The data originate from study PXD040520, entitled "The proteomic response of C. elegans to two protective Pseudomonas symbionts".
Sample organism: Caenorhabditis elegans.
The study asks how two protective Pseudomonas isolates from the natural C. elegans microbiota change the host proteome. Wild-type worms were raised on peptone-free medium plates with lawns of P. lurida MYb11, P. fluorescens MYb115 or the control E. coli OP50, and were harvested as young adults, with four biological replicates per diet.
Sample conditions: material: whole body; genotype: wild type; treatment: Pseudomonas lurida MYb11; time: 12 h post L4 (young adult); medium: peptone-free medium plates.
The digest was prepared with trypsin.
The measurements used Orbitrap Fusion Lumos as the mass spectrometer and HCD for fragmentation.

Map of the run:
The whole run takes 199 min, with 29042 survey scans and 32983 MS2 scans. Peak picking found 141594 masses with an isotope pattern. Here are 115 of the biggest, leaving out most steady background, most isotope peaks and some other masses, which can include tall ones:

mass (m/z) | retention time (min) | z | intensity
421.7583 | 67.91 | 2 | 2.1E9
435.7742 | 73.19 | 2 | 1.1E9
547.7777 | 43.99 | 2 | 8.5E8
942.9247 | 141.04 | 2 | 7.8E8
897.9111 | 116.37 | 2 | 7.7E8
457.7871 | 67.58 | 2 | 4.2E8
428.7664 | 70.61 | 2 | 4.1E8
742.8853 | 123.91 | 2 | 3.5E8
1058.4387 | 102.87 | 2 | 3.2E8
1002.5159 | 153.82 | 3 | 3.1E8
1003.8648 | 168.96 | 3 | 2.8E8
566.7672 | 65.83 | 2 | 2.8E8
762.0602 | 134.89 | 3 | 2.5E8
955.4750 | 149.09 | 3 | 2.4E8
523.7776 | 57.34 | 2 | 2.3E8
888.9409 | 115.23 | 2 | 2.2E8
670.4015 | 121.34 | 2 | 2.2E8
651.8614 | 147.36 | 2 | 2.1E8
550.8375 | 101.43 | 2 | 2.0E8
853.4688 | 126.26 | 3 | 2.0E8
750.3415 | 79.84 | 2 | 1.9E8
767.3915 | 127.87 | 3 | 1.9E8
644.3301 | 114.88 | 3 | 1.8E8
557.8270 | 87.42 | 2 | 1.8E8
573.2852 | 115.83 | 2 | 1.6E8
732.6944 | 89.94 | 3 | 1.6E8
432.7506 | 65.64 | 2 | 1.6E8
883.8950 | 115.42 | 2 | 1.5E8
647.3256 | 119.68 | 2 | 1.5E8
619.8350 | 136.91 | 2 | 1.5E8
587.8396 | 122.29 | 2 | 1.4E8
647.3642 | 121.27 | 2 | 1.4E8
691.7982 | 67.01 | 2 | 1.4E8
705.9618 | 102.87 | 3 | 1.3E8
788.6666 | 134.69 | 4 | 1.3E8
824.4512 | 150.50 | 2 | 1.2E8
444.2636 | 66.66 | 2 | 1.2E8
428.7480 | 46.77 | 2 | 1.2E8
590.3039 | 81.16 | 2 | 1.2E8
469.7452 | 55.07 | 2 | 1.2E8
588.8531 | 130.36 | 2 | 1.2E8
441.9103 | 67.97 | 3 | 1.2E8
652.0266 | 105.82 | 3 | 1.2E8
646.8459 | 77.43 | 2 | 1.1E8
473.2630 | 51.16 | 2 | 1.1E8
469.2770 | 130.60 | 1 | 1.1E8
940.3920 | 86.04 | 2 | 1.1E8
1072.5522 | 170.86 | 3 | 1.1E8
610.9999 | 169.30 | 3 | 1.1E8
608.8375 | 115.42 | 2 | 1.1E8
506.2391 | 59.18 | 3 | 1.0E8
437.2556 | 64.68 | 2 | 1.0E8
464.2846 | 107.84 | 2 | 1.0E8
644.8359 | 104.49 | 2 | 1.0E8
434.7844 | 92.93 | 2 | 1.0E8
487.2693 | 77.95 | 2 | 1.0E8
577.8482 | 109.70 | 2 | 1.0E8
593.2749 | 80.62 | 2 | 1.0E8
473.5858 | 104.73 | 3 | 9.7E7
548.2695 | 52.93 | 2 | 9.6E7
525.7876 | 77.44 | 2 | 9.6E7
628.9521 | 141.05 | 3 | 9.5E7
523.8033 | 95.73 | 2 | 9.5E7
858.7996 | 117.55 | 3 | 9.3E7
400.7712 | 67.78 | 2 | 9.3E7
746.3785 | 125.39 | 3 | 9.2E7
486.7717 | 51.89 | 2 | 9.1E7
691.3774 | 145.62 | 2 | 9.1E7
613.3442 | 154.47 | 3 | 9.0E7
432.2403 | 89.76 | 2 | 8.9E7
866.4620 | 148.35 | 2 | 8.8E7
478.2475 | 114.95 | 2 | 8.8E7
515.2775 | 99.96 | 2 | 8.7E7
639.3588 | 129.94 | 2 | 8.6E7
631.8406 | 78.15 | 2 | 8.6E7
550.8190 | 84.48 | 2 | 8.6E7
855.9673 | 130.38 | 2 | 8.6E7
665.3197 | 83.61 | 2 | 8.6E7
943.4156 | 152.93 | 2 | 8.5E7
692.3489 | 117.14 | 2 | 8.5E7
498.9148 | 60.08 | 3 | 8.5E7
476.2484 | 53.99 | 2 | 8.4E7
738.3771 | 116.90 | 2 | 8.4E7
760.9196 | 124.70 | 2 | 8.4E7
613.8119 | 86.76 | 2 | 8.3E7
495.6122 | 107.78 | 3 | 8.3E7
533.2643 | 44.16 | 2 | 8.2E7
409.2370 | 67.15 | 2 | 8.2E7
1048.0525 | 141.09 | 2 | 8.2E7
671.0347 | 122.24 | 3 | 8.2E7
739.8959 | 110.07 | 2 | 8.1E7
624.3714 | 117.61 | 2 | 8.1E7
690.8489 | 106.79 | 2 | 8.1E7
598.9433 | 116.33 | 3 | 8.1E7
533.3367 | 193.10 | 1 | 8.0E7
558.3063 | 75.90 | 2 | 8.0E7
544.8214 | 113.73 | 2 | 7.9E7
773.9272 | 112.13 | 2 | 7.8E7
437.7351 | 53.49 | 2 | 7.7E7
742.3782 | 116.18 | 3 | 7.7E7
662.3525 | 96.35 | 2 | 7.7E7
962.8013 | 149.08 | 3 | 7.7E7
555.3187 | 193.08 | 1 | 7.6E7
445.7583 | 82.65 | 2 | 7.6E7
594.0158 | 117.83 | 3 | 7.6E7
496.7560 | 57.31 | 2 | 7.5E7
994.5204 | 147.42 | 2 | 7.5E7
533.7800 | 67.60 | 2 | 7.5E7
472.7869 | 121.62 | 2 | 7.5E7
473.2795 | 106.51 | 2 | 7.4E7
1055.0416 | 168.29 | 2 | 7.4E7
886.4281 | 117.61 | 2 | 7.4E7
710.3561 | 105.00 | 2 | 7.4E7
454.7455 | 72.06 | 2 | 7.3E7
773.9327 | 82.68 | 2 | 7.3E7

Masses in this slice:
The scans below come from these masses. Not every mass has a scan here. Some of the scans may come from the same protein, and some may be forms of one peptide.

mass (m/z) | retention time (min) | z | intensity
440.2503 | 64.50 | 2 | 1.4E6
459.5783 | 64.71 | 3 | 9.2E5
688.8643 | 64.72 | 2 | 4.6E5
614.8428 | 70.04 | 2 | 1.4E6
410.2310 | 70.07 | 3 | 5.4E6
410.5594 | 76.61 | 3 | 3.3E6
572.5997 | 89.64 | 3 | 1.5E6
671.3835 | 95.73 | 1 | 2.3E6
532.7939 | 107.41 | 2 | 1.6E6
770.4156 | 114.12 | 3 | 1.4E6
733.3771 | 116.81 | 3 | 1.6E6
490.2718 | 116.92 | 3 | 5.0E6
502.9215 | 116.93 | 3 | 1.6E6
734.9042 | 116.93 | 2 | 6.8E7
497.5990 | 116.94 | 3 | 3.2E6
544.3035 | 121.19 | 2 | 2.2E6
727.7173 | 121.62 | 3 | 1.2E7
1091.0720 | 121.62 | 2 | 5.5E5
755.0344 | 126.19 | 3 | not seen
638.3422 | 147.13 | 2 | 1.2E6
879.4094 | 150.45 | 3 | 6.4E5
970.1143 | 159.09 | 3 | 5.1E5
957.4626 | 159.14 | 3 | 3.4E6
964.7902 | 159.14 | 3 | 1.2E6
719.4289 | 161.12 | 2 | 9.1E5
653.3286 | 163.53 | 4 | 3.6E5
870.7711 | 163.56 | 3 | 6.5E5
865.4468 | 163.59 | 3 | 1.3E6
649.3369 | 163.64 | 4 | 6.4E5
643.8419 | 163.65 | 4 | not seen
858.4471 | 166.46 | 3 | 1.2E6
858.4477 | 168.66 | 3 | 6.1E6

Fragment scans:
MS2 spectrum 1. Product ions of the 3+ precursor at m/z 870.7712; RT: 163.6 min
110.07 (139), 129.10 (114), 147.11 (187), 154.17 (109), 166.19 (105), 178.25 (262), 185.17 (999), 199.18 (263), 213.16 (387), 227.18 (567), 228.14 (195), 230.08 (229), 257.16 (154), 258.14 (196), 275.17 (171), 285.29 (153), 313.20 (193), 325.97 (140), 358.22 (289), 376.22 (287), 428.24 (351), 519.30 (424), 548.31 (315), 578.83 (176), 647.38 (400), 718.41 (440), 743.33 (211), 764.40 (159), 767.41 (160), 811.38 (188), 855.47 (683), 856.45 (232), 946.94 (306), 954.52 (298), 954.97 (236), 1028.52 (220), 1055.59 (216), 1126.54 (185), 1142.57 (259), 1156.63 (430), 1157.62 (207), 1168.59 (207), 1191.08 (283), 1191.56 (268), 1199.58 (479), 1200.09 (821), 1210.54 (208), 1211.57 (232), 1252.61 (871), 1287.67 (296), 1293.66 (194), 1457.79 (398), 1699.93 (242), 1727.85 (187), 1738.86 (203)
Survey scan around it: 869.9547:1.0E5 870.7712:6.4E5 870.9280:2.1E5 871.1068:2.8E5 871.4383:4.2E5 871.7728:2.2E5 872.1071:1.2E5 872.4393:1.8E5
Top candidate: VINDNFGIIEGLMTTVHAVTATQK with a potassium ion in place of a proton (+37.956 Da); the site is not settled - probable
Assignments: 147.11 (y1), 275.17 (y2), 376.22 (y3), 548.31 (y5), 647.38 (y6), 718.41 (y7), 855.47 (y8), 428.24 (y8++), 1055.59 (y10), 1156.63 (y11), 578.83 (y11++), 1287.67 (y12), 1457.79 (y14), 1699.93 (y16), 1142.57 (y21++), 1199.58 (y22++), 213.16 (b2), 1210.54 (b11), 946.94 (b17++), 1168.59 (b22++), 129.10 (y1-H2O), 257.16 (y2-H2O), 258.14 (y2-NH3), 519.30 (y10-H2O++), 1191.08 (y22-NH3++), 185.17 (a2), 199.18 (internal II-CO), 227.18 (internal II), 228.14 (internal IN), 110.07 (H immonium), 1200.09 (y22++ iso1)

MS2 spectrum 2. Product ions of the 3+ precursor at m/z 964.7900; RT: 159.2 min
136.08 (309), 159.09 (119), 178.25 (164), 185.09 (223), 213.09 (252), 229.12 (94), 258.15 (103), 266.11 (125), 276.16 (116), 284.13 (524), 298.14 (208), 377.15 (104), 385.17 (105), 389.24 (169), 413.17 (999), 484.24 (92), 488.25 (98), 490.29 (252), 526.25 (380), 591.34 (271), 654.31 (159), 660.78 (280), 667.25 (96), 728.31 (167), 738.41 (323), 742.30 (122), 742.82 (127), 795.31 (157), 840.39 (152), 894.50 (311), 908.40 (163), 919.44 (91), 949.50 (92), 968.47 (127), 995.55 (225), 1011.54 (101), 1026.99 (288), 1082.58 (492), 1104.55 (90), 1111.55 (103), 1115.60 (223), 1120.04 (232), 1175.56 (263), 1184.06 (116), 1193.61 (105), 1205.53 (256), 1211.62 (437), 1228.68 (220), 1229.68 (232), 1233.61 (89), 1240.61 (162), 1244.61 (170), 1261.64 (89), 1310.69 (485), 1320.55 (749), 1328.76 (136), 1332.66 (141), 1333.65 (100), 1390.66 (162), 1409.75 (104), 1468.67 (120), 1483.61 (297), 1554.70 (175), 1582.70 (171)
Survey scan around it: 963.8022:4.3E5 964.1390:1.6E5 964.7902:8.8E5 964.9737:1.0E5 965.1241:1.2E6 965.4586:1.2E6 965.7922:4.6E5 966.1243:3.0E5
Top candidate: DPAEIQWGASGADYVVESTGVFTTIEK with a sodium ion in place of a proton (+21.982 Da) (unlocalised) - probable
Assignments: 276.16 (y2), 389.24 (y3), 490.29 (y4), 591.34 (y5), 738.41 (y6), 894.50 (y8), 995.55 (y9), 1082.58 (y10), 1211.62 (y11), 1310.69 (y12), 1409.75 (y13), 919.44 (y17++), 1026.99 (y20++), 1120.04 (y21++), 1184.06 (y22++), 1240.61 (y23++), 213.09 (b2), 284.13 (b3), 413.17 (b4), 526.25 (b5), 654.31 (b6), 840.39 (b7), 1320.55 (b13), 1483.61 (b14), 1582.70 (b15), 258.15 (y2-H2O), 1193.61 (y11-H2O), 1175.56 (y22-NH3++), 266.11 (b3-H2O), 185.09 (a2), 385.17 (a4), 1554.70 (a15), 229.12 (internal VE), 298.14 (internal PAE), 136.08 (Y immonium), 159.09 (W immonium)

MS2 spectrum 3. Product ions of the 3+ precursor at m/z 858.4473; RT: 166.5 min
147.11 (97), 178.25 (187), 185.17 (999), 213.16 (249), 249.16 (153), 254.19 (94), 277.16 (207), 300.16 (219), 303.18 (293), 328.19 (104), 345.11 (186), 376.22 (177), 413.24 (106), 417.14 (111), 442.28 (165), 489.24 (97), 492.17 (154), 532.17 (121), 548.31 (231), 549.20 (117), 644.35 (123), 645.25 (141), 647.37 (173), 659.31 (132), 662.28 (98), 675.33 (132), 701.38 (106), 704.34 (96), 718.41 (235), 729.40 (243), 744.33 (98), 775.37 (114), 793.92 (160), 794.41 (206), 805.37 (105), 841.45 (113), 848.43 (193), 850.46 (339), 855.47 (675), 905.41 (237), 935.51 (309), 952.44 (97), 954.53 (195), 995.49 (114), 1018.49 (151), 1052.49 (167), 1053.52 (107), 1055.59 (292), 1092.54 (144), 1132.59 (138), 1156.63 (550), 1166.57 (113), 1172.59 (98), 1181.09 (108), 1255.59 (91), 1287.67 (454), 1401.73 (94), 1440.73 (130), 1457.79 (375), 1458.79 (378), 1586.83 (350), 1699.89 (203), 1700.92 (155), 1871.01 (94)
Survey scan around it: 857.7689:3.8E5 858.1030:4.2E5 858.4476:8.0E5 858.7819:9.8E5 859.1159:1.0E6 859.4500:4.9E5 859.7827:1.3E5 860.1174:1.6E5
Relative to scan 1, this peptide measures about 36.97 Da lighter. Shared peaks include scan 1's y6, y7, y8, y10, y11, y12, y14 and y16. Moved by the same mass, divided by the ion's charge: scan 1's y22++ to 1181.09.
Top candidate: VIN[Deamidated]DNFGIIEGLMTTVHAVTATQK - probable; alternatively VINDN[Deamidated]FGIIEGLMTTVHAVTATQK - outside chance
Assignments, taking the likeliest candidate: 147.11 (y1), 376.22 (y3), 548.31 (y5), 647.37 (y6), 718.41 (y7), 855.47 (y8), 954.53 (y9), 1055.59 (y10), 1156.63 (y11), 1287.67 (y12), 644.35 (y12++), 1457.79 (y14), 729.40 (y14++), 1586.83 (y15), 793.92 (y15++), 1699.89 (y16), 850.46 (y16++), 935.51 (y18++), 1181.09 (y22++), 213.16 (b2), 328.19 (b3), 704.34 (b6), 701.38 (y7-NH3), 841.45 (y16-H2O++), 1172.59 (y22-NH3++), 185.17 (a2), 300.16 (internal IEG), 345.11 (internal N[Deamidated]DN), 413.24 (internal GIIE), 492.17 (internal N[Deamidated]DNF), 1458.79 (y14 iso1)

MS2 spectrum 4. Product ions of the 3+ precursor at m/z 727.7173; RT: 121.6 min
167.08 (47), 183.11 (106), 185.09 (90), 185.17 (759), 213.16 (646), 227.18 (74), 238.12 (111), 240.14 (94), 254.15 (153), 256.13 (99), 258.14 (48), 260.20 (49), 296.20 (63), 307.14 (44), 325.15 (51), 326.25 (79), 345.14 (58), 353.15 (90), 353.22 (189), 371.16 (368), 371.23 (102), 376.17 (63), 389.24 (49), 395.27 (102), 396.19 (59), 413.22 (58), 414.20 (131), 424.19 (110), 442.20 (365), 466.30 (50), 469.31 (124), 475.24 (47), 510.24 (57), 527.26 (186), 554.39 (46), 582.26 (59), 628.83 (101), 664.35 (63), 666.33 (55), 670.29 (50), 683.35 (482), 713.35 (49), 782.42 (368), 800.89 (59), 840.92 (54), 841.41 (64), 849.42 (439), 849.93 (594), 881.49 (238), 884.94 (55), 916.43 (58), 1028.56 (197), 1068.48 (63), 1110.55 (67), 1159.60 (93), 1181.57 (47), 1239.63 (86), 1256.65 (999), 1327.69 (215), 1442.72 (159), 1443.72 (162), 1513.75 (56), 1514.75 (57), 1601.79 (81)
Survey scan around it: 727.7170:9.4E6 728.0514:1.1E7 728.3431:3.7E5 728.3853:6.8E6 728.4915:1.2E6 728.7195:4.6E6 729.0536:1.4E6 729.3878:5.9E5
Top candidate: VIISAPSADAPMFVVGVNHEK - secure
Assignments: 413.22 (y3), 527.26 (y4), 683.35 (y6), 782.42 (y7), 881.49 (y8), 1028.56 (y9), 1159.60 (y10), 1256.65 (y11), 628.83 (y11++), 1327.69 (y12), 664.35 (y12++), 1442.72 (y13), 1513.75 (y14), 800.89 (y15++), 849.42 (y16++), 884.94 (y17++), 213.16 (b2), 326.25 (b3), 258.14 (y2-H2O), 396.19 (y3-NH3), 510.24 (y4-NH3), 666.33 (y6-NH3), 1239.63 (y11-NH3), 713.35 (y13-NH3++), 840.92 (y16-NH3++), 395.27 (b4-H2O), 466.30 (b5-H2O), 185.17 (a2), 167.08 (internal PS-H2O), 185.09 (internal PS), 227.18 (internal II), 238.12 (internal SAP-H2O), 256.13 (internal SAP), 345.14 (internal SADA), 371.16 (internal PSAD), 376.17 (internal PMF), 442.20 (internal PSADA), 841.41 (y16-NH3++ iso1), 849.93 (y16++ iso1), 1443.72 (y13 iso1), 1514.75 (y14 iso1)

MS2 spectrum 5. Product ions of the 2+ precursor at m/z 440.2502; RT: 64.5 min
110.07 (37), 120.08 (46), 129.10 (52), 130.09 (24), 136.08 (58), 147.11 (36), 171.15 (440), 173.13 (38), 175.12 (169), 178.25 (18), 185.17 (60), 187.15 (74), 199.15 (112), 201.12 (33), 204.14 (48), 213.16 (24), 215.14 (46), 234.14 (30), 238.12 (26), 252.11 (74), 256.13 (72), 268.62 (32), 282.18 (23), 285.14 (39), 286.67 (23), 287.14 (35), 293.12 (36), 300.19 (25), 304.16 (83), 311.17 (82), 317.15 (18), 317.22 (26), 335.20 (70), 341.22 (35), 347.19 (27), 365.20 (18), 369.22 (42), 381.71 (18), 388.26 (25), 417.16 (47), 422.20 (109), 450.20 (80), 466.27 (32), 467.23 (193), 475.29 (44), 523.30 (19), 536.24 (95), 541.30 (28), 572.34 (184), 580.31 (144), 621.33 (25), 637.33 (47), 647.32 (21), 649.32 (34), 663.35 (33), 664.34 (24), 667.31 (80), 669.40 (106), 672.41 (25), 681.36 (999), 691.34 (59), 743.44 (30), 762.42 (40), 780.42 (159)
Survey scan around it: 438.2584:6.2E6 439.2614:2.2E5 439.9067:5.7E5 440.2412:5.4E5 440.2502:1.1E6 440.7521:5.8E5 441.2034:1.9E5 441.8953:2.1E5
Top candidate: VVTLYER - secure
Assignments: 175.12 (y1), 304.16 (y2), 467.23 (y3), 580.31 (y4), 681.36 (y5), 780.42 (y6), 199.15 (b2), 300.19 (b3), 287.14 (y2-NH3), 450.20 (y3-NH3), 663.35 (y5-H2O), 664.34 (y5-NH3), 762.42 (y6-H2O), 381.71 (y6-H2O++), 282.18 (b3-H2O), 171.15 (a2), 173.13 (internal VT-CO), 187.15 (internal TL-CO), 201.12 (internal VT), 215.14 (internal TL), 293.12 (internal YE), 136.08 (Y immonium)
Probably mixed in: FHHNIPPSALGK, charge 3, m/z 439.91; its peaks: 147.11 (y1), 204.14 (y2), 285.14 (b2), 317.22 (y3), 388.26 (y4), 422.20 (b3), 475.29 (y5), 536.24 (b4), 572.34 (y6), 649.32 (b5), 669.40 (y7)

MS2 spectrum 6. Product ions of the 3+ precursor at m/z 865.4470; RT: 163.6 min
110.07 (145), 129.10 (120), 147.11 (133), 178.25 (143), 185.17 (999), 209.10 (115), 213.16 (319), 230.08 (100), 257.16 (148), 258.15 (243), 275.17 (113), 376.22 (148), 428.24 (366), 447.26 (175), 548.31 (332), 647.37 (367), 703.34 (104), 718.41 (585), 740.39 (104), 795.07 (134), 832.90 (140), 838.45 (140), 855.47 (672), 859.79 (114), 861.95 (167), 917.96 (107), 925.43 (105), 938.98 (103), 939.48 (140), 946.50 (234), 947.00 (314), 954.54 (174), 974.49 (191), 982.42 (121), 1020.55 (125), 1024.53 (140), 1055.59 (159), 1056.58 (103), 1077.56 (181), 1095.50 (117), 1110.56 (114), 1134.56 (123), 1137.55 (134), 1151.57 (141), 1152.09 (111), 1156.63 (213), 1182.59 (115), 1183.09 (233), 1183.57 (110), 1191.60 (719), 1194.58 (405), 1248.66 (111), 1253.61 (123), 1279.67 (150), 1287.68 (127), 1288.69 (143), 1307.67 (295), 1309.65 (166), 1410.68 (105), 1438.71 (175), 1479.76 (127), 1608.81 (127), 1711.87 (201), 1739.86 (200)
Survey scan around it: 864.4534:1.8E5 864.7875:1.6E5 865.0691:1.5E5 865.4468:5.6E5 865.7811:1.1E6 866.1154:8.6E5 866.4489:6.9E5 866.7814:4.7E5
Against scan 1, this peptide measures about 15.97 Da lighter. Shared peaks include scan 1's y5, y6, y7, y8, y8++, y10, y11 and y12. Moved by the same mass, divided by the ion's charge: scan 1's b11 to 1194.58, y21++ to 1134.56, y22++ to 1191.60.
Top candidate: VINDNFGIIEGLMTTVHAVTATQK, carrying a sodium ion in place of a proton (+21.982 Da) at an undetermined site - probable
Assignments: 147.11 (y1), 275.17 (y2), 376.22 (y3), 447.26 (y4), 548.31 (y5), 647.37 (y6), 718.41 (y7), 855.47 (y8), 428.24 (y8++), 954.54 (y9), 1055.59 (y10), 1156.63 (y11), 1287.68 (y12), 1608.81 (y15), 946.50 (y18++), 1134.56 (y21++), 1191.60 (y22++), 213.16 (b2), 703.34 (b6), 1137.55 (b10), 1194.58 (b11), 1307.67 (b12), 1438.71 (b13), 1739.86 (b16), 938.98 (b17++), 974.49 (b18++), 129.10 (y1-H2O), 257.16 (y2-H2O), 258.15 (y2-NH3), 838.45 (y8-NH3), 1182.59 (y22-H2O++), 1183.09 (y22-NH3++), 1151.57 (b22-H2O++), 185.17 (a2), 1279.67 (a12), 1711.87 (a16), 209.10 (internal HA), 230.08 (internal ND), 110.07 (H immonium), 939.48 (b17++ iso1), 947.00 (y18++ iso1), 1288.69 (y12 iso1)

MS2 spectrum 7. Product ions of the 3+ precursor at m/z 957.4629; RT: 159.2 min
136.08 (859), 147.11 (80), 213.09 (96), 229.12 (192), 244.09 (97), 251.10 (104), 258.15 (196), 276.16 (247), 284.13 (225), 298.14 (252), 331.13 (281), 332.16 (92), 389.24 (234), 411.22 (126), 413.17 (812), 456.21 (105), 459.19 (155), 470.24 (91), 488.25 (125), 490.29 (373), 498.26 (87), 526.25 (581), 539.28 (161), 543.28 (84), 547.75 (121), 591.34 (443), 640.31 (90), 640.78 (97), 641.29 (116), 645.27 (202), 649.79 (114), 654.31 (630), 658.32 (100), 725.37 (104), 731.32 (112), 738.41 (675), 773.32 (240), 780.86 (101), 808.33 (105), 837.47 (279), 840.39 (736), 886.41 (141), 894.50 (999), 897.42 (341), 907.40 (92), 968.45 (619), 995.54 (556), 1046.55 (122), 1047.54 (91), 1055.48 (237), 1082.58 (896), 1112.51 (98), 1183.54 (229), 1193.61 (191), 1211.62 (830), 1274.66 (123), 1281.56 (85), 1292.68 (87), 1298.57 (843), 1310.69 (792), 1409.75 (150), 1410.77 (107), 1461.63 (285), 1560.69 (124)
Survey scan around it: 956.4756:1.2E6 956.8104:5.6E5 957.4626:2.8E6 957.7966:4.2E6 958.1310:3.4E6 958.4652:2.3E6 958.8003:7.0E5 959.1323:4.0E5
Compared with scan 2, this peptide measures about 21.98 Da lighter. Recurring here: that scan's y5, y6, y8, y9, y10, y11, y12 and y13. Shifted by that mass: that scan's b13 to 1298.57, b14 to 1461.63, b15 to 1560.69.
Top candidate: DPAEIQWGASGADYVVESTGVFTTIEK - probable
Assignments: 147.11 (y1), 276.16 (y2), 389.24 (y3), 490.29 (y4), 591.34 (y5), 738.41 (y6), 837.47 (y7), 894.50 (y8), 995.54 (y9), 1082.58 (y10), 1211.62 (y11), 1310.69 (y12), 1409.75 (y13), 213.09 (b2), 284.13 (b3), 413.17 (b4), 526.25 (b5), 654.31 (b6), 840.39 (b7), 897.42 (b8), 968.45 (b9), 1055.48 (b10), 1112.51 (b11), 1183.54 (b12), 1298.57 (b13), 1461.63 (b14), 1560.69 (b15), 258.15 (y2-H2O), 1193.61 (y11-H2O), 1292.68 (y12-H2O), 1281.56 (b13-NH3), 498.26 (a5), 229.12 (internal VE), 244.09 (internal GAD), 298.14 (internal PAE), 331.13 (internal SGAD), 411.22 (internal PAEI), 539.28 (internal PAEIQ), 725.37 (internal PAEIQW), 136.08 (Y immonium)

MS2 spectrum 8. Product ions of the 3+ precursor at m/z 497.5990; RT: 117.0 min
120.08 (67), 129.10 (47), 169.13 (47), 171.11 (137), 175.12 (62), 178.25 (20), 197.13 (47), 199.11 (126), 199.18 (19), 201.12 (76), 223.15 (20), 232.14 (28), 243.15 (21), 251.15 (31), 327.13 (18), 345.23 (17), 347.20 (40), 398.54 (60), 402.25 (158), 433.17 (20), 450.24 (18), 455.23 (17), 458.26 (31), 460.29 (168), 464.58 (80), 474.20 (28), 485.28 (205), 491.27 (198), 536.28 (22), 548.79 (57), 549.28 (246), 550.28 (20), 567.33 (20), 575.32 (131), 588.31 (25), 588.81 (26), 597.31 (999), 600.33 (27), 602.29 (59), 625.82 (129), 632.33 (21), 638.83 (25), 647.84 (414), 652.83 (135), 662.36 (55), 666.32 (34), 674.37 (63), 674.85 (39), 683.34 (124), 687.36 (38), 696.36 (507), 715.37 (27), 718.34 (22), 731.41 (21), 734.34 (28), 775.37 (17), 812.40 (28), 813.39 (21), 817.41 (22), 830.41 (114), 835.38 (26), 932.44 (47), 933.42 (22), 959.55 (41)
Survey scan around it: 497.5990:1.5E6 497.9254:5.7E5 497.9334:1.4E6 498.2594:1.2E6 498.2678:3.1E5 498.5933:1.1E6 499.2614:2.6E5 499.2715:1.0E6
Top candidate: unknown

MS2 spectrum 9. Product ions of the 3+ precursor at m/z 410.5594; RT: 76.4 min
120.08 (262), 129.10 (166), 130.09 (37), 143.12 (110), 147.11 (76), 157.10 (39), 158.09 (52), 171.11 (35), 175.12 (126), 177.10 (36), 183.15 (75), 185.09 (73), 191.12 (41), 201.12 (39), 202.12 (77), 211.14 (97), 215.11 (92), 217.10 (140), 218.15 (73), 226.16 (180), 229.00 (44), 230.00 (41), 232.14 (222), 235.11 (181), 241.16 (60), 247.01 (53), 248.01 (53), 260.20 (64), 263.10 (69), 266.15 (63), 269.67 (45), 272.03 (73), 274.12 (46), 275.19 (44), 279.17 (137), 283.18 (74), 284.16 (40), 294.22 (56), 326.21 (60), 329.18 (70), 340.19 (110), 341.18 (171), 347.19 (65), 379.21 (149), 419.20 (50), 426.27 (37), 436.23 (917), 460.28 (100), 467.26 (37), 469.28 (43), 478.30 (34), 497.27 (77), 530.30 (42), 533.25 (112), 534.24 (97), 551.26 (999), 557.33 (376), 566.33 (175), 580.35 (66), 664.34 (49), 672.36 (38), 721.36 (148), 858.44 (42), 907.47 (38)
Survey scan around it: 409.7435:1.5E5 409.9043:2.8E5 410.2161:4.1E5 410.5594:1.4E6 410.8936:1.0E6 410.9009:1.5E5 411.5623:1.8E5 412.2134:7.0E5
Top candidate: PKPSVGIN[Deamidated]GFGR - secure
Assignments: 175.12 (y1), 232.14 (y2), 379.21 (y3), 436.23 (y4), 551.26 (y5), 664.34 (y6), 721.36 (y7), 907.47 (y9), 226.16 (b2), 566.33 (b6), 158.09 (y1-NH3), 215.11 (y2-NH3), 419.20 (y4-NH3), 129.10 (internal VG-CO), 143.12 (internal GI-CO), 157.10 (internal VG), 171.11 (internal GI), 185.09 (internal PS), 266.15 (internal PSV-H2O), 284.16 (internal PSV), 341.18 (internal PSVG), 120.08 (F immonium)

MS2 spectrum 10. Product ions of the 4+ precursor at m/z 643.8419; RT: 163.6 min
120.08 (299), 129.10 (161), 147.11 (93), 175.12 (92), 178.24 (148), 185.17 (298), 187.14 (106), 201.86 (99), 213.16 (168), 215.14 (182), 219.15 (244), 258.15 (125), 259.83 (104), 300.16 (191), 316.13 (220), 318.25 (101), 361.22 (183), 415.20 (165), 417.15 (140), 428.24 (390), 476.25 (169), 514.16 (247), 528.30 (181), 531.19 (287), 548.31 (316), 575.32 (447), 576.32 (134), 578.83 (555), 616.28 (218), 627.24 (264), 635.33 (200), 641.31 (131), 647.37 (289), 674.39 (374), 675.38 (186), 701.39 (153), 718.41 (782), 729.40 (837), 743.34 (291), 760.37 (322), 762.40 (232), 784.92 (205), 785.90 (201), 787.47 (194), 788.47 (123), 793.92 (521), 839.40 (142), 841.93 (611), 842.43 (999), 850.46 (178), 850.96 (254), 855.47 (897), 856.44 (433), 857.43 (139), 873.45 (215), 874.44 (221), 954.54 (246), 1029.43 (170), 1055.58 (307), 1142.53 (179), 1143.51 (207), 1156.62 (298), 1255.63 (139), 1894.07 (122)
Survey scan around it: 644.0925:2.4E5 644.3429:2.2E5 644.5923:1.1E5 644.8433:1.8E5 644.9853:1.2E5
Against scan 3, the neutral mass is about 0.98 Da lighter. Shared peaks include that scan's y7, y8, y9, y10, y11, y14++, y15++ and y16++.
Top candidate: VINDNFGIIEGLMTTVHAVTATQK - secure
Assignments: 147.11 (y1), 548.31 (y5), 647.37 (y6), 718.41 (y7), 855.47 (y8), 428.24 (y8++), 954.54 (y9), 1055.58 (y10), 528.30 (y10++), 1156.62 (y11), 578.83 (y11++), 729.40 (y14++), 793.92 (y15++), 850.46 (y16++), 213.16 (b2), 760.37 (b7), 873.45 (b8), 129.10 (y1-H2O), 258.15 (y2-NH3), 701.39 (y7-NH3), 635.33 (y12-H2O++), 784.92 (y15-H2O++), 841.93 (y16-NH3++), 743.34 (b7-NH3), 185.17 (a2), 300.16 (internal IEG), 120.08 (F immonium), 842.43 (y16-NH3++ iso1), 850.96 (y16++ iso1)

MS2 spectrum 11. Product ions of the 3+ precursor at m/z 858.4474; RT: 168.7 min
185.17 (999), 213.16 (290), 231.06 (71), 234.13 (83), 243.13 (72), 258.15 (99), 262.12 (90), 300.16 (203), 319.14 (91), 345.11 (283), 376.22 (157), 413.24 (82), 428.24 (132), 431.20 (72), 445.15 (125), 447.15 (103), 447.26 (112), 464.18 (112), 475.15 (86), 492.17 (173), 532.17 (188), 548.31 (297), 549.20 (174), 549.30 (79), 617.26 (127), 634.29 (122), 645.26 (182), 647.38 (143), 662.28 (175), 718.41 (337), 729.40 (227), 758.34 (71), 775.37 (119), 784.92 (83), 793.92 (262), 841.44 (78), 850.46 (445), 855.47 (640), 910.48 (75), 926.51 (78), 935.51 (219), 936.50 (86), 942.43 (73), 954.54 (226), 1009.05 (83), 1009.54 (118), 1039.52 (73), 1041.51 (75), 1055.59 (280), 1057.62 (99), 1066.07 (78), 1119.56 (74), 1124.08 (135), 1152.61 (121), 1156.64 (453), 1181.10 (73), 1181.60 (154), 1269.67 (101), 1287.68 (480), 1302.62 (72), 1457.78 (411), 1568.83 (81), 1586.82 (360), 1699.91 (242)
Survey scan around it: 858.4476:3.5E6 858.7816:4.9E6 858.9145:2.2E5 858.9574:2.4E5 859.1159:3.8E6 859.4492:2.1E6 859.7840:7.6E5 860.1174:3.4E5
Same precursor as scan 3, but 2 min later. A modification may sit on another residue here, which would move the fragments between the two sites. The peaks in common include scan 3's y14, y14++, y15, y15++, y16, y16++, y18++ and y22++.
Top candidate: VINDN[Deamidated]FGIIEGLMTTVHAVTATQK - uncertain; alternatively VIN[Deamidated]DNFGIIEGLMTTVHAVTATQK - outside chance
Assignments, taking the likeliest candidate: 376.22 (y3), 447.26 (y4), 548.31 (y5), 647.38 (y6), 718.41 (y7), 855.47 (y8), 428.24 (y8++), 954.54 (y9), 1055.59 (y10), 1156.64 (y11), 1287.68 (y12), 1457.78 (y14), 729.40 (y14++), 1586.82 (y15), 793.92 (y15++), 1699.91 (y16), 850.46 (y16++), 935.51 (y18++), 1009.05 (y19++), 1124.08 (y21++), 1181.10 (y22++), 213.16 (b2), 258.15 (y2-NH3), 1269.67 (y12-H2O), 1568.83 (y15-H2O), 784.92 (y15-H2O++), 926.51 (y18-H2O++), 185.17 (a2), 231.06 (internal DN[Deamidated]), 243.13 (internal IE), 300.16 (internal IEG), 345.11 (internal NDN[Deamidated]), 413.24 (internal GIIE), 431.20 (internal EGLM), 492.17 (internal NDN[Deamidated]F), 1181.60 (y22++ iso1)

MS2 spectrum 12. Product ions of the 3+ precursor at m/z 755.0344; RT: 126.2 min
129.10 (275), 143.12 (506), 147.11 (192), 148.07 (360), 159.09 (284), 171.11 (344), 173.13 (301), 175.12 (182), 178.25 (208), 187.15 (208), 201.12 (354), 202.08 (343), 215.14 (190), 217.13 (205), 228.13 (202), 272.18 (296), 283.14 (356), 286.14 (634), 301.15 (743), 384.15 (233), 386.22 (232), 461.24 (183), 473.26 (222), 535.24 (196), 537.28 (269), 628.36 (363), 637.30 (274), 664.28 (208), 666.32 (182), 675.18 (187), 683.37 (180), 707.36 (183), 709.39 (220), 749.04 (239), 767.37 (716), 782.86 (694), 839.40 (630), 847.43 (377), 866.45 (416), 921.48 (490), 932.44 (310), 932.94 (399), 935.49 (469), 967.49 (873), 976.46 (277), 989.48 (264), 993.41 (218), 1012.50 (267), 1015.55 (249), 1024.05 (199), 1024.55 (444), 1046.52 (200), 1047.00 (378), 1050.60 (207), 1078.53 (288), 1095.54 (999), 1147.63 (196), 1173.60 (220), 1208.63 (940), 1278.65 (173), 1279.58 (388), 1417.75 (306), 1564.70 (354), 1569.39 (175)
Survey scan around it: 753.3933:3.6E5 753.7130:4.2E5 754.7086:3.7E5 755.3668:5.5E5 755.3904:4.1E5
Top candidate: GIDLWIGEVSAKDDVEGDESK as its M+1 isotope - secure
Assignments: 147.11 (y1), 535.24 (y5), 664.28 (y6), 993.41 (y9), 1279.58 (y12), 1564.70 (y15), 782.86 (y15++), 839.40 (y16++), 932.44 (y17++), 171.11 (b2), 286.14 (b3), 129.10 (y1-H2O), 866.45 (b8-H2O), 143.12 (a2), 159.09 (W immonium), 932.94 (y17++ iso1)

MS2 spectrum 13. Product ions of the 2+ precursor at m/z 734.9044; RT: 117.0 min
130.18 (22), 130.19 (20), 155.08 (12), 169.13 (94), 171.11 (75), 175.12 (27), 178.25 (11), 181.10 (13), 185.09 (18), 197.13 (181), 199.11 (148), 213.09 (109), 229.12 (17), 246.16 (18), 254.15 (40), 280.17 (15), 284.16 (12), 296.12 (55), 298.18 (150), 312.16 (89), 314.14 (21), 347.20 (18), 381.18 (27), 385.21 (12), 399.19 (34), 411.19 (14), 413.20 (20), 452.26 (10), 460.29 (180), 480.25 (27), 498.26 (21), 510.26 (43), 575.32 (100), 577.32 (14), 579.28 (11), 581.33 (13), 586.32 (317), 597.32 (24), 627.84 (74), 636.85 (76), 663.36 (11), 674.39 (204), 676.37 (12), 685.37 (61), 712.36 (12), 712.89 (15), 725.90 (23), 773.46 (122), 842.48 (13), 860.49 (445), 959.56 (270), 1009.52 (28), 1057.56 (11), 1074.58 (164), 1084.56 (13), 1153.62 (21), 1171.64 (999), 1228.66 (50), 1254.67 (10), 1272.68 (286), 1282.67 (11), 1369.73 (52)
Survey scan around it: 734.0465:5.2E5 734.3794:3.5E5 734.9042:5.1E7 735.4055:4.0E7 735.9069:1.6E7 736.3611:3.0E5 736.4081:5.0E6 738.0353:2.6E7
Top candidate: VPTPDVSVVDLTAR - secure
Assignments: 175.12 (y1), 246.16 (y2), 347.20 (y3), 460.29 (y4), 575.32 (y5), 674.39 (y6), 773.46 (y7), 860.49 (y8), 959.56 (y9), 1074.58 (y10), 1171.64 (y11), 586.32 (y11++), 1272.68 (y12), 636.85 (y12++), 1369.73 (y13), 685.37 (y13++), 197.13 (b2), 298.18 (b3), 510.26 (b5), 1009.52 (b10), 842.48 (y8-H2O), 1057.56 (y10-NH3), 1153.62 (y11-H2O), 577.32 (y11-H2O++), 1254.67 (y12-H2O), 627.84 (y12-H2O++), 676.37 (y13-H2O++), 280.17 (b3-H2O), 169.13 (a2), 725.90 (prec-H2O++), 171.11 (internal PT-CO), 181.10 (internal PT-H2O), 185.09 (internal PD-CO), 199.11 (internal PT), 213.09 (internal PD), 229.12 (internal DL), 296.12 (internal TPD-H2O), 312.16 (internal PDV), 314.14 (internal TPD), 399.19 (internal PDVS), 411.19 (internal PTPD), 413.20 (internal TPDV), 498.26 (internal PDVSV), 597.32 (internal PDVSVV)

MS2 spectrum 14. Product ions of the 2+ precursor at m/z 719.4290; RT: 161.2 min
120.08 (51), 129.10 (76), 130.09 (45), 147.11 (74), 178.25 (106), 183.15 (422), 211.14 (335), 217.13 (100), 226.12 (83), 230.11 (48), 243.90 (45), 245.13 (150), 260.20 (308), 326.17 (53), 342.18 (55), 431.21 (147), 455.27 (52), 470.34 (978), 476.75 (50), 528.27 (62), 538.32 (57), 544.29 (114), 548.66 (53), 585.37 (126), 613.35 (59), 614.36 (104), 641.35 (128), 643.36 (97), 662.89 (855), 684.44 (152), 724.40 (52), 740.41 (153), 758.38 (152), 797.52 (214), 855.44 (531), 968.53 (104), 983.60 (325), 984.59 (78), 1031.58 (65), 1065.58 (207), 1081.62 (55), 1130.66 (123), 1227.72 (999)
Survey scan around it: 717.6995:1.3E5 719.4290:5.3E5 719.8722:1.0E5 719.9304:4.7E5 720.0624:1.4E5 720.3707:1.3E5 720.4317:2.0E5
Top candidate: LPPFWIVDPIIK - secure
Assignments: 147.11 (y1), 260.20 (y2), 470.34 (y4), 585.37 (y5), 684.44 (y6), 797.52 (y7), 983.60 (y8), 1130.66 (y9), 1227.72 (y10), 614.36 (y10++), 662.89 (y11++), 211.14 (b2), 455.27 (b4), 641.35 (b5), 968.53 (b8), 1065.58 (b9), 129.10 (y1-H2O), 130.09 (y1-NH3), 183.15 (a2), 613.35 (a5), 217.13 (internal PF-CO), 245.13 (internal PF), 326.17 (internal DPI), 342.18 (internal PPF), 431.21 (internal PFW), 528.27 (internal PPFW), 544.29 (internal PFWI), 643.36 (internal PFWIV), 740.41 (internal PPFWIV), 120.08 (F immonium)

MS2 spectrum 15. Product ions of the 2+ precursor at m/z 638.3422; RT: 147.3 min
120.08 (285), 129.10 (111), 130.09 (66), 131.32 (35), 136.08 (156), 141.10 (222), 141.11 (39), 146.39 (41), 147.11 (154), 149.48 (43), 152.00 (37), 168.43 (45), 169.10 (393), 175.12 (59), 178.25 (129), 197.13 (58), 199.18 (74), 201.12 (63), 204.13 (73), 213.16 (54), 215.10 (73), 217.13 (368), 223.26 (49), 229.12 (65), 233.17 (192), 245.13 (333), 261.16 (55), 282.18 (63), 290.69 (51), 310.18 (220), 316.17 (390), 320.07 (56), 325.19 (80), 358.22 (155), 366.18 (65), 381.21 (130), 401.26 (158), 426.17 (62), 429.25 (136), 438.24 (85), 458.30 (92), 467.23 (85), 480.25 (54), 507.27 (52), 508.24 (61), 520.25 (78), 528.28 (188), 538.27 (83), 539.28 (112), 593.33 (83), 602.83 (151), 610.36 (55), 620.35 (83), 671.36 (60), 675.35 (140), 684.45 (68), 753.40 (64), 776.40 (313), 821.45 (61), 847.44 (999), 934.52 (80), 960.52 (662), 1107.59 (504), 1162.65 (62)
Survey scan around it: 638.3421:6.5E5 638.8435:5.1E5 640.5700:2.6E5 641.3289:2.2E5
Top candidate: APFIATFFAYK - secure
Assignments: 147.11 (y1), 310.18 (y2), 381.21 (y3), 528.28 (y4), 675.35 (y5), 776.40 (y6), 847.44 (y7), 960.52 (y8), 1107.59 (y9), 602.83 (y10++), 169.10 (b2), 316.17 (b3), 429.25 (b4), 129.10 (y1-H2O), 130.09 (y1-NH3), 141.10 (a2), 401.26 (a4), 217.13 (internal PF-CO), 233.17 (internal FI-CO), 245.13 (internal PF), 261.16 (internal FI), 358.22 (internal PFI), 366.18 (internal FFA), 467.23 (internal ATFF), 120.08 (F immonium), 136.08 (Y immonium)

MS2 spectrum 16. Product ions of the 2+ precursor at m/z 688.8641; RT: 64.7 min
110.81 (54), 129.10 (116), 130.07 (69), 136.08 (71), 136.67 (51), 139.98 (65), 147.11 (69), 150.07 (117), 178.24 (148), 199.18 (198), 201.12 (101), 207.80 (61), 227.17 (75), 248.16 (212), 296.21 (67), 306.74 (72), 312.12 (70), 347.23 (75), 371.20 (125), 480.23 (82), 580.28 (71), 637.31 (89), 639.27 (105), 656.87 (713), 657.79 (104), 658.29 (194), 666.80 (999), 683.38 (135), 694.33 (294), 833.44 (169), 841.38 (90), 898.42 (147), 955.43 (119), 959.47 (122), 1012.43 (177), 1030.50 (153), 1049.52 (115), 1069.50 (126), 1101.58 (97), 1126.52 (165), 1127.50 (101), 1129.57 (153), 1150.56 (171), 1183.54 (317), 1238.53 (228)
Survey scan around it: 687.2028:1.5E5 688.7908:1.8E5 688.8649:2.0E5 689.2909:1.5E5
Top candidate: RVDQLAM[Oxidation]EAVTK - secure
Assignments: 147.11 (y1), 248.16 (y2), 347.23 (y3), 371.20 (b3), 683.38 (b6), 959.47 (b8), 480.23 (b8++), 1030.50 (b9), 1129.57 (b10), 129.10 (y1-H2O), 1101.58 (a10), 656.87 (prec-CH4SO++)

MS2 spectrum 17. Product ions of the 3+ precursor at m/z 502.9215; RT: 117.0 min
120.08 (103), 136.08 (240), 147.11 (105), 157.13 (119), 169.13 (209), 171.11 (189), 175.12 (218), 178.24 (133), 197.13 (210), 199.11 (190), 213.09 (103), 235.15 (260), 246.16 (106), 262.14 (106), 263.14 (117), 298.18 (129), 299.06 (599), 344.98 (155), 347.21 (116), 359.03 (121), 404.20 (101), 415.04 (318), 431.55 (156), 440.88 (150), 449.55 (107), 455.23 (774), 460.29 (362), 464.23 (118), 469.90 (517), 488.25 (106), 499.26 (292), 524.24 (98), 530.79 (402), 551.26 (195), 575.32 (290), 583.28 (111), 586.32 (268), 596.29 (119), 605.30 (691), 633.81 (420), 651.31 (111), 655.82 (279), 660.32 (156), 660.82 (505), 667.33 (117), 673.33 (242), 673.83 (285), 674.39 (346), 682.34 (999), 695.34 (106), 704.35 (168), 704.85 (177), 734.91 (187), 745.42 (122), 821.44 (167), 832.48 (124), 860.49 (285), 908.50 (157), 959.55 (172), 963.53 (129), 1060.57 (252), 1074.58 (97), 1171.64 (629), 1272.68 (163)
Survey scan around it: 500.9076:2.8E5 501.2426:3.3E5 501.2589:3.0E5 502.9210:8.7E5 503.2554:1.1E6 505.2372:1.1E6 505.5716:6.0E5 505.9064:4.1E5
Against scan 13, the neutral mass is about 37.95 Da heavier. Shared peaks include that scan's y1, y2, y3, y4, y5, y6, y8 and y9. Shifted by that mass, divided by the ion's charge: that scan's y11++ to 605.30, y12++ to 655.82, y13++ to 704.35.
Top candidate: VPTPDVSVVDLTAR + a calcium ion in place of two protons (+37.947 Da) (site open) - probable
Assignments: 175.12 (y1), 246.16 (y2), 347.21 (y3), 460.29 (y4), 575.32 (y5), 674.39 (y6), 860.49 (y8), 959.55 (y9), 605.30 (y11++), 655.82 (y12++), 704.35 (y13++), 469.90 (y13+++), 197.13 (b2), 298.18 (b3), 596.29 (y11-H2O++), 695.34 (y13-H2O++), 169.13 (a2)

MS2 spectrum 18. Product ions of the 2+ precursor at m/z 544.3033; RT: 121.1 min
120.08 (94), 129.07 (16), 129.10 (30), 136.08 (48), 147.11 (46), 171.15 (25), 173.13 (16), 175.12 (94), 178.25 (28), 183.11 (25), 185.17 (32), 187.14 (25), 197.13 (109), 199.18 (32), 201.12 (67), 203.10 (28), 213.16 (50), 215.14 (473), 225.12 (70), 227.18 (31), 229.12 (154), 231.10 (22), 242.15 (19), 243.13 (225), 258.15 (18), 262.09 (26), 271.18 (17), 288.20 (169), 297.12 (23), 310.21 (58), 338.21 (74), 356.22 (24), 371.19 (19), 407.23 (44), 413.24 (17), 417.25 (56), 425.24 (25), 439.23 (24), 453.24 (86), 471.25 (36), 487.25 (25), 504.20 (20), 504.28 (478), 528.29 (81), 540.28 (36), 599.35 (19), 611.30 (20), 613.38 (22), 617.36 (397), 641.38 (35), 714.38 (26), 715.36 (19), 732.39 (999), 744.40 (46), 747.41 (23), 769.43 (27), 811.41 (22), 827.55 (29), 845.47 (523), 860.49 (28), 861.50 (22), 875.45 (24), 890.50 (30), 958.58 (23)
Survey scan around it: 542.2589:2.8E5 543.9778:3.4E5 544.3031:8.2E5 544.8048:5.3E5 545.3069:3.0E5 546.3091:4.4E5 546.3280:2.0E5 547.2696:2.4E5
Top candidate: ELIDISELR - secure
Assignments: 175.12 (y1), 288.20 (y2), 417.25 (y3), 504.28 (y4), 617.36 (y5), 732.39 (y6), 845.47 (y7), 243.13 (b2), 356.22 (b3), 471.25 (b4), 271.18 (y2-NH3), 487.25 (y4-NH3), 714.38 (y6-H2O), 715.36 (y6-NH3), 225.12 (b2-H2O), 338.21 (b3-H2O), 453.24 (b4-H2O), 215.14 (a2), 173.13 (internal IS-CO), 183.11 (internal IS-H2O), 199.18 (internal LI-CO), 201.12 (internal IS), 227.18 (internal LI), 229.12 (internal ID)

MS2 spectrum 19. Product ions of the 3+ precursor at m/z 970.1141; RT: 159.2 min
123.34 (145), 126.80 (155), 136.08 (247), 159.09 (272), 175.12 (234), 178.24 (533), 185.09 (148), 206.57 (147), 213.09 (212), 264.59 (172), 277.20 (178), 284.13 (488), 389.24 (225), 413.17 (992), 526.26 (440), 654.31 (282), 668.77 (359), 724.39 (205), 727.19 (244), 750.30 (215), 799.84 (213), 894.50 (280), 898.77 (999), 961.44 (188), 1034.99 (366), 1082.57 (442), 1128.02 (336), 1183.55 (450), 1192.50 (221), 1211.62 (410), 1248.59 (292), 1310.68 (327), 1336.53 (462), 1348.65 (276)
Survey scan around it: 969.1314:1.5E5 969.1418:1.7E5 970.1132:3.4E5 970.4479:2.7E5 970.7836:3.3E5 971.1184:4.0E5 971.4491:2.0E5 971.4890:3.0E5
Compared with scan 7, this peptide measures about 37.95 Da heavier. Shared peaks include scan 7's b5, b6, b12, y3, y8, y10, y11 and y12. Moved by the same mass: that scan's b13 to 1336.53.
Top candidate: DPAEIQWGASGADYVVESTGVFTTIEK + a potassium ion in place of a proton (+37.956 Da) (site open) - probable
Assignments: 389.24 (y3), 894.50 (y8), 1082.57 (y10), 1211.62 (y11), 1310.68 (y12), 1034.99 (y20++), 1128.02 (y21++), 1248.59 (y23++), 1348.65 (y25++), 213.09 (b2), 284.13 (b3), 413.17 (b4), 526.26 (b5), 654.31 (b6), 1183.55 (b12), 1336.53 (b13), 185.09 (a2), 136.08 (Y immonium), 159.09 (W immonium)

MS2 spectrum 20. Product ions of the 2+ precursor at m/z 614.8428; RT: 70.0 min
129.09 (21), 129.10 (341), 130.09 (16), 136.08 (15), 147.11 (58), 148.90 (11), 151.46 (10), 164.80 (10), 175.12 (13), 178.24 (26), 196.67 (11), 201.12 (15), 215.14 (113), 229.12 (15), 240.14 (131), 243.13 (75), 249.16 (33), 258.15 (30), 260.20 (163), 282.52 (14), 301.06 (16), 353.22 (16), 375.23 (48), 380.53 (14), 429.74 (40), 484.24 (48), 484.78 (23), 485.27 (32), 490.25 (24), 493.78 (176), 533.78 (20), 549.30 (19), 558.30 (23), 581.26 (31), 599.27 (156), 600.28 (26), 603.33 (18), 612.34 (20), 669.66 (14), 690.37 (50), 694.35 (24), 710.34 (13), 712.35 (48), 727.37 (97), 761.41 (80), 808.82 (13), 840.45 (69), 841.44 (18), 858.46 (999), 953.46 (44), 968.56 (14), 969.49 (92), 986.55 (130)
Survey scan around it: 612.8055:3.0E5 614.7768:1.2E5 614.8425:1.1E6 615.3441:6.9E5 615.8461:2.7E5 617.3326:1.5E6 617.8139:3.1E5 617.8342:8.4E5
Top candidate: LEKPASLDDIK - secure
Assignments: 147.11 (y1), 260.20 (y2), 375.23 (y3), 490.25 (y4), 603.33 (y5), 690.37 (y6), 761.41 (y7), 858.46 (y8), 429.74 (y8++), 986.55 (y9), 493.78 (y9++), 558.30 (y10++), 243.13 (b2), 969.49 (b9), 129.10 (y1-H2O), 130.09 (y1-NH3), 840.45 (y8-H2O), 841.44 (y8-NH3), 968.56 (y9-H2O), 484.78 (y9-H2O++), 485.27 (y9-NH3++), 549.30 (y10-H2O++), 353.22 (b3-H2O), 215.14 (a2), 201.12 (internal SL), 229.12 (internal LD), 240.14 (internal EK-H2O), 258.15 (internal EK), 484.24 (internal PASLD), 599.27 (internal PASLDD)

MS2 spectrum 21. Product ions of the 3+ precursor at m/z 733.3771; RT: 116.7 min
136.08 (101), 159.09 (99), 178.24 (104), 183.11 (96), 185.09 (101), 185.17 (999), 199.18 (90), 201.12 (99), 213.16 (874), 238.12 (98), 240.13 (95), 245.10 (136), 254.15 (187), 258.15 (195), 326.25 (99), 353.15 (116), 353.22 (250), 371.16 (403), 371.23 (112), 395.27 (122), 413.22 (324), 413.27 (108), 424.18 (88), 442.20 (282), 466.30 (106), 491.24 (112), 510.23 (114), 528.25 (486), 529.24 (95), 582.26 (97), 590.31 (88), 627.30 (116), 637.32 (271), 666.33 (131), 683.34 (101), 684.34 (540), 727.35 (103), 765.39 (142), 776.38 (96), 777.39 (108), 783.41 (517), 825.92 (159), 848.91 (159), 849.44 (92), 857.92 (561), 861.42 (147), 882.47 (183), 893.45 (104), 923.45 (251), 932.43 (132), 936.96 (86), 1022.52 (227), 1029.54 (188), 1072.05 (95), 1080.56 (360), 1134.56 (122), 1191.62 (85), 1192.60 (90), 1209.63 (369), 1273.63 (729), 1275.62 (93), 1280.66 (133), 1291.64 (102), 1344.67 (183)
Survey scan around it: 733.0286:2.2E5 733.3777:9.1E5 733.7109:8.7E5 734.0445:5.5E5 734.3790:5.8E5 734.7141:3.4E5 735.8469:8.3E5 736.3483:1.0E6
Against scan 4, this peptide measures about 16.98 Da heavier. The peaks in common include scan 4's b2, b3 and y3. Shifted by that mass, divided by the ion's charge: that scan's y11 to 1273.63, y11++ to 637.32, y12 to 1344.67, y16++ to 857.92, y17++ to 893.45.
Top candidate: VIISAPSADAPM[Oxidation]FVVGVN[Deamidated]HEK - probable; alternatively VIISAPSADAP[Oxidation]MFVVGVN[Deamidated]HEK - outside chance
Assignments, taking the likeliest candidate: 413.22 (y3), 528.25 (y4), 627.30 (y5), 684.34 (y6), 783.41 (y7), 882.47 (y8), 1029.54 (y9), 1273.63 (y11), 637.32 (y11++), 1344.67 (y12), 857.92 (y16++), 893.45 (y17++), 936.96 (y18++), 213.16 (b2), 326.25 (b3), 413.27 (b4), 258.15 (y2-H2O), 510.23 (y4-H2O), 666.33 (y6-H2O), 765.39 (y7-H2O), 1209.63 (y11-CH4SO), 825.92 (y16-CH4SO++), 848.91 (y16-H2O++), 395.27 (b4-H2O), 466.30 (b5-H2O), 185.17 (a2), 183.11 (internal IS-H2O), 185.09 (internal PS), 201.12 (internal IS), 245.10 (internal PM[Oxidation]), 371.16 (internal PSAD), 442.20 (internal PSADA), 491.24 (internal PM[Oxidation]FV), 590.31 (internal PM[Oxidation]FVV)

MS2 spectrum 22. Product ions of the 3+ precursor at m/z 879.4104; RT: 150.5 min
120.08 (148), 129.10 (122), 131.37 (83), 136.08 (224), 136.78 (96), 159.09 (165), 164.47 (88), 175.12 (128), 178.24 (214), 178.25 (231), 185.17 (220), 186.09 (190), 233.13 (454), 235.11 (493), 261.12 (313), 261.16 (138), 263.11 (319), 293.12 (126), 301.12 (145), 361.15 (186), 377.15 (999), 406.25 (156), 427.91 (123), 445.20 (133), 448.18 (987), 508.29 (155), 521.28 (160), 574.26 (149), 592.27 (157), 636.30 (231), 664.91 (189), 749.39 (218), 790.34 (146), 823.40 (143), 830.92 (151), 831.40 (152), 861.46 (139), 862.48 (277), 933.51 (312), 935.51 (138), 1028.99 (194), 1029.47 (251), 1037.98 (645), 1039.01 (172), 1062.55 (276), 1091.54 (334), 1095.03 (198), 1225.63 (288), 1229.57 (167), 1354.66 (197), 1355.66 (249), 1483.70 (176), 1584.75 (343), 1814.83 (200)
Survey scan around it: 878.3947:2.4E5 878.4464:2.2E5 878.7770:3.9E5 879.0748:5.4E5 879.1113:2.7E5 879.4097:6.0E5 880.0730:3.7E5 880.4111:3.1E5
Top candidate: DFNAIPYTETEEYEALLDDMKK as its M+1 isotope - secure
Assignments: 406.25 (y3), 521.28 (y4), 636.30 (y5), 749.39 (y6), 862.48 (y7), 933.51 (y8), 1062.55 (y9), 1225.63 (y10), 1354.66 (y11), 1483.70 (y12), 1584.75 (y13), 1814.83 (y15), 1037.98 (y17++), 263.11 (b2), 377.15 (b3), 448.18 (b4), 129.10 (y1-H2O), 1028.99 (y17-H2O++), 1029.47 (y17-NH3++), 235.11 (a2), 186.09 (internal NA), 233.13 (internal PY-CO), 261.12 (internal PY), 592.27 (internal PYTET), 120.08 (F immonium), 136.08 (Y immonium), 1355.66 (y11 iso1)

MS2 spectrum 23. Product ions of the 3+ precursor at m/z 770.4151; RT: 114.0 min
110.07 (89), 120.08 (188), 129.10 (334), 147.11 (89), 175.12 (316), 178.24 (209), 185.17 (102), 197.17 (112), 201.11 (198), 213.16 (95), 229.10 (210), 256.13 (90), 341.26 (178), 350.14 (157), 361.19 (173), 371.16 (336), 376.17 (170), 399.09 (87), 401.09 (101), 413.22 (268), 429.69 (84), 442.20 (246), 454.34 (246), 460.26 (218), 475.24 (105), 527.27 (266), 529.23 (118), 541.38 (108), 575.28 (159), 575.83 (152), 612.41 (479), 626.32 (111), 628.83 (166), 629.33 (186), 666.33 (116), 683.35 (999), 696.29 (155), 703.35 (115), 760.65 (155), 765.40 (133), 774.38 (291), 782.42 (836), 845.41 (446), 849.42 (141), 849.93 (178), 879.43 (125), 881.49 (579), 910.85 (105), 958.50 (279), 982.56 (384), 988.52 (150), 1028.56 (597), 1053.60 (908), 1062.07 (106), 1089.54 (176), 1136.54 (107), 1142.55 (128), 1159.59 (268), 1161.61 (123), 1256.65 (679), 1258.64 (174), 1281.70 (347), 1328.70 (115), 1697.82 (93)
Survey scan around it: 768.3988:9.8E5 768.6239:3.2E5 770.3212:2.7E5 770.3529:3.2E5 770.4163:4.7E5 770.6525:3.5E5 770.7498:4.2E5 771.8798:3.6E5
Relative to scan 4, this peptide measures about 128.09 Da heavier. Recurring here: that scan's y6, y7, y8, y9, y10, y11, y11++ and y16++. Shifted by that mass: scan 4's b2 to 341.26 (b3 here), b3 to 454.34 (b4 here).
Top candidate: KVIISAPSADAPMFVVGVNHEK - secure
Assignments: 147.11 (y1), 413.22 (y3), 527.27 (y4), 626.32 (y5), 683.35 (y6), 782.42 (y7), 881.49 (y8), 1028.56 (y9), 1159.59 (y10), 1256.65 (y11), 628.83 (y11++), 1697.82 (y16), 849.42 (y16++), 341.26 (b3), 454.34 (b4), 541.38 (b5), 612.41 (b6), 982.56 (b10), 1053.60 (b11), 575.83 (b12++), 1281.70 (b13), 129.10 (y1-H2O), 666.33 (y6-NH3), 765.40 (y7-NH3), 185.17 (internal VI-CO), 201.11 (internal PM-CO), 213.16 (internal VI), 229.10 (internal PM), 256.13 (internal SAP), 371.16 (internal PSAD), 376.17 (internal PMF), 442.20 (internal PSADA), 475.24 (internal PMFV), 110.07 (H immonium), 120.08 (F immonium), 629.33 (y11++ iso1), 849.93 (y16++ iso1)

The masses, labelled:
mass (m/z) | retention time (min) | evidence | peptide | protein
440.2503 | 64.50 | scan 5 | VVTLYER | cra-1
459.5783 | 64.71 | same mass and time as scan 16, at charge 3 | RVDQLAM[Oxidation]EAVTK | cra-1
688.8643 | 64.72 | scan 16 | RVDQLAM[Oxidation]EAVTK | cra-1
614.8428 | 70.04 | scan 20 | LEKPASLDDIK | gpd-2 (or a close relative)
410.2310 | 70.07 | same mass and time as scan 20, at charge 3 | LEKPASLDDIK | gpd-2 (or a close relative)
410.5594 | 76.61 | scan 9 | PKPSVGIN[Deamidated]GFGR | gpd-2
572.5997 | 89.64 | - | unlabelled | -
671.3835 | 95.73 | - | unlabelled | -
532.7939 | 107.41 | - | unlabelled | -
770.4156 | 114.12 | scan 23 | KVIISAPSADAPMFVVGVNHEK | gpd-2 (or a close relative)
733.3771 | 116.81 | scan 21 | VIISAPSADAPM[Oxidation]FVVGVN[Deamidated]HEK (site uncertain) | gpd-2 (or a close relative)
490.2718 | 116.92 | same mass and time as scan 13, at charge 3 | VPTPDVSVVDLTAR | gpd-2 (or a close relative)
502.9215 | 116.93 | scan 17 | VPTPDVSVVDLTAR + a calcium ion in place of two protons (+37.947 Da) (site open) | gpd-2 (or a close relative)
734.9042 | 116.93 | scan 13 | VPTPDVSVVDLTAR | gpd-2 (or a close relative)
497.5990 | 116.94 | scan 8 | unlabelled | -
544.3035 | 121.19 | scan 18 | ELIDISELR | cra-1
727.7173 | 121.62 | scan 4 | VIISAPSADAPMFVVGVNHEK | gpd-2 (or a close relative)
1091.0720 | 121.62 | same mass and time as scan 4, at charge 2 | VIISAPSADAPMFVVGVNHEK | gpd-2 (or a close relative)
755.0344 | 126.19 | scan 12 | GIDLWIGEVSAKDDVEGDESK as its M+1 isotope | cra-1
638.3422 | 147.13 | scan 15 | APFIATFFAYK | cra-1
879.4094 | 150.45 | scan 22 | DFNAIPYTETEEYEALLDDMKK as its M+1 isotope | cra-1
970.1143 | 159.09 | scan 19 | DPAEIQWGASGADYVVESTGVFTTIEK plus a potassium ion in place of a proton (+37.956 Da), site not determined | gpd-2 (or a close relative)
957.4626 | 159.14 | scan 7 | DPAEIQWGASGADYVVESTGVFTTIEK | gpd-2 (or a close relative)
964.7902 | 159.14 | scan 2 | DPAEIQWGASGADYVVESTGVFTTIEK with a sodium ion in place of a proton (+21.982 Da) (unlocalised) | gpd-2 (or a close relative)
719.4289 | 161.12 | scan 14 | LPPFWIVDPIIK | cra-1
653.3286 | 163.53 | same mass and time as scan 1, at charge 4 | VINDNFGIIEGLMTTVHAVTATQK plus a potassium ion in place of a proton (+37.956 Da), site not determined | gpd-2 (or a close relative)
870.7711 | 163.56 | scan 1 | VINDNFGIIEGLMTTVHAVTATQK, carrying a potassium ion in place of a proton (+37.956 Da) at an undetermined site | gpd-2 (or a close relative)
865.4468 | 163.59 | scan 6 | VINDNFGIIEGLMTTVHAVTATQK with a sodium ion in place of a proton (+21.982 Da); the site is not settled | gpd-2 (or a close relative)
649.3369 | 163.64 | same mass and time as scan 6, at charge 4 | VINDNFGIIEGLMTTVHAVTATQK with a sodium ion in place of a proton (+21.982 Da); the site is not settled | gpd-2 (or a close relative)
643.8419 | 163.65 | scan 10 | VINDNFGIIEGLMTTVHAVTATQK | gpd-2 (or a close relative)
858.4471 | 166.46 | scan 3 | VIN[Deamidated]DNFGIIEGLMTTVHAVTATQK (site uncertain) | gpd-2 (or a close relative)
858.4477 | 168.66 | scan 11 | VINDN[Deamidated]FGIIEGLMTTVHAVTATQK (site uncertain) | gpd-2 (or a close relative)

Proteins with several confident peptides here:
- Scans 1, 2, 3, 4, 6, 7, 9, 10, 11, 13, 17, 19, 20, 21 and 23: 7 peptides of Glyceraldehyde-3-phosphate dehydrogenase 2 (gpd-2, P17329). These scans cover residues 2-13, 86-112, 123-144, 169-192 and 241-265 of its 341 residues. 6 of the peptides could also come from a close relative.
- Scans 5, 12, 14, 15, 16, 18 and 22: 7 peptides of N-terminal acetyltransferase B complex subunit NAA25 homolog (cra-1, Q21986). These scans cover residues 97-103, 245-256, 314-324, 385-405, 644-665, 670-678 and 804-815 of its 958 residues.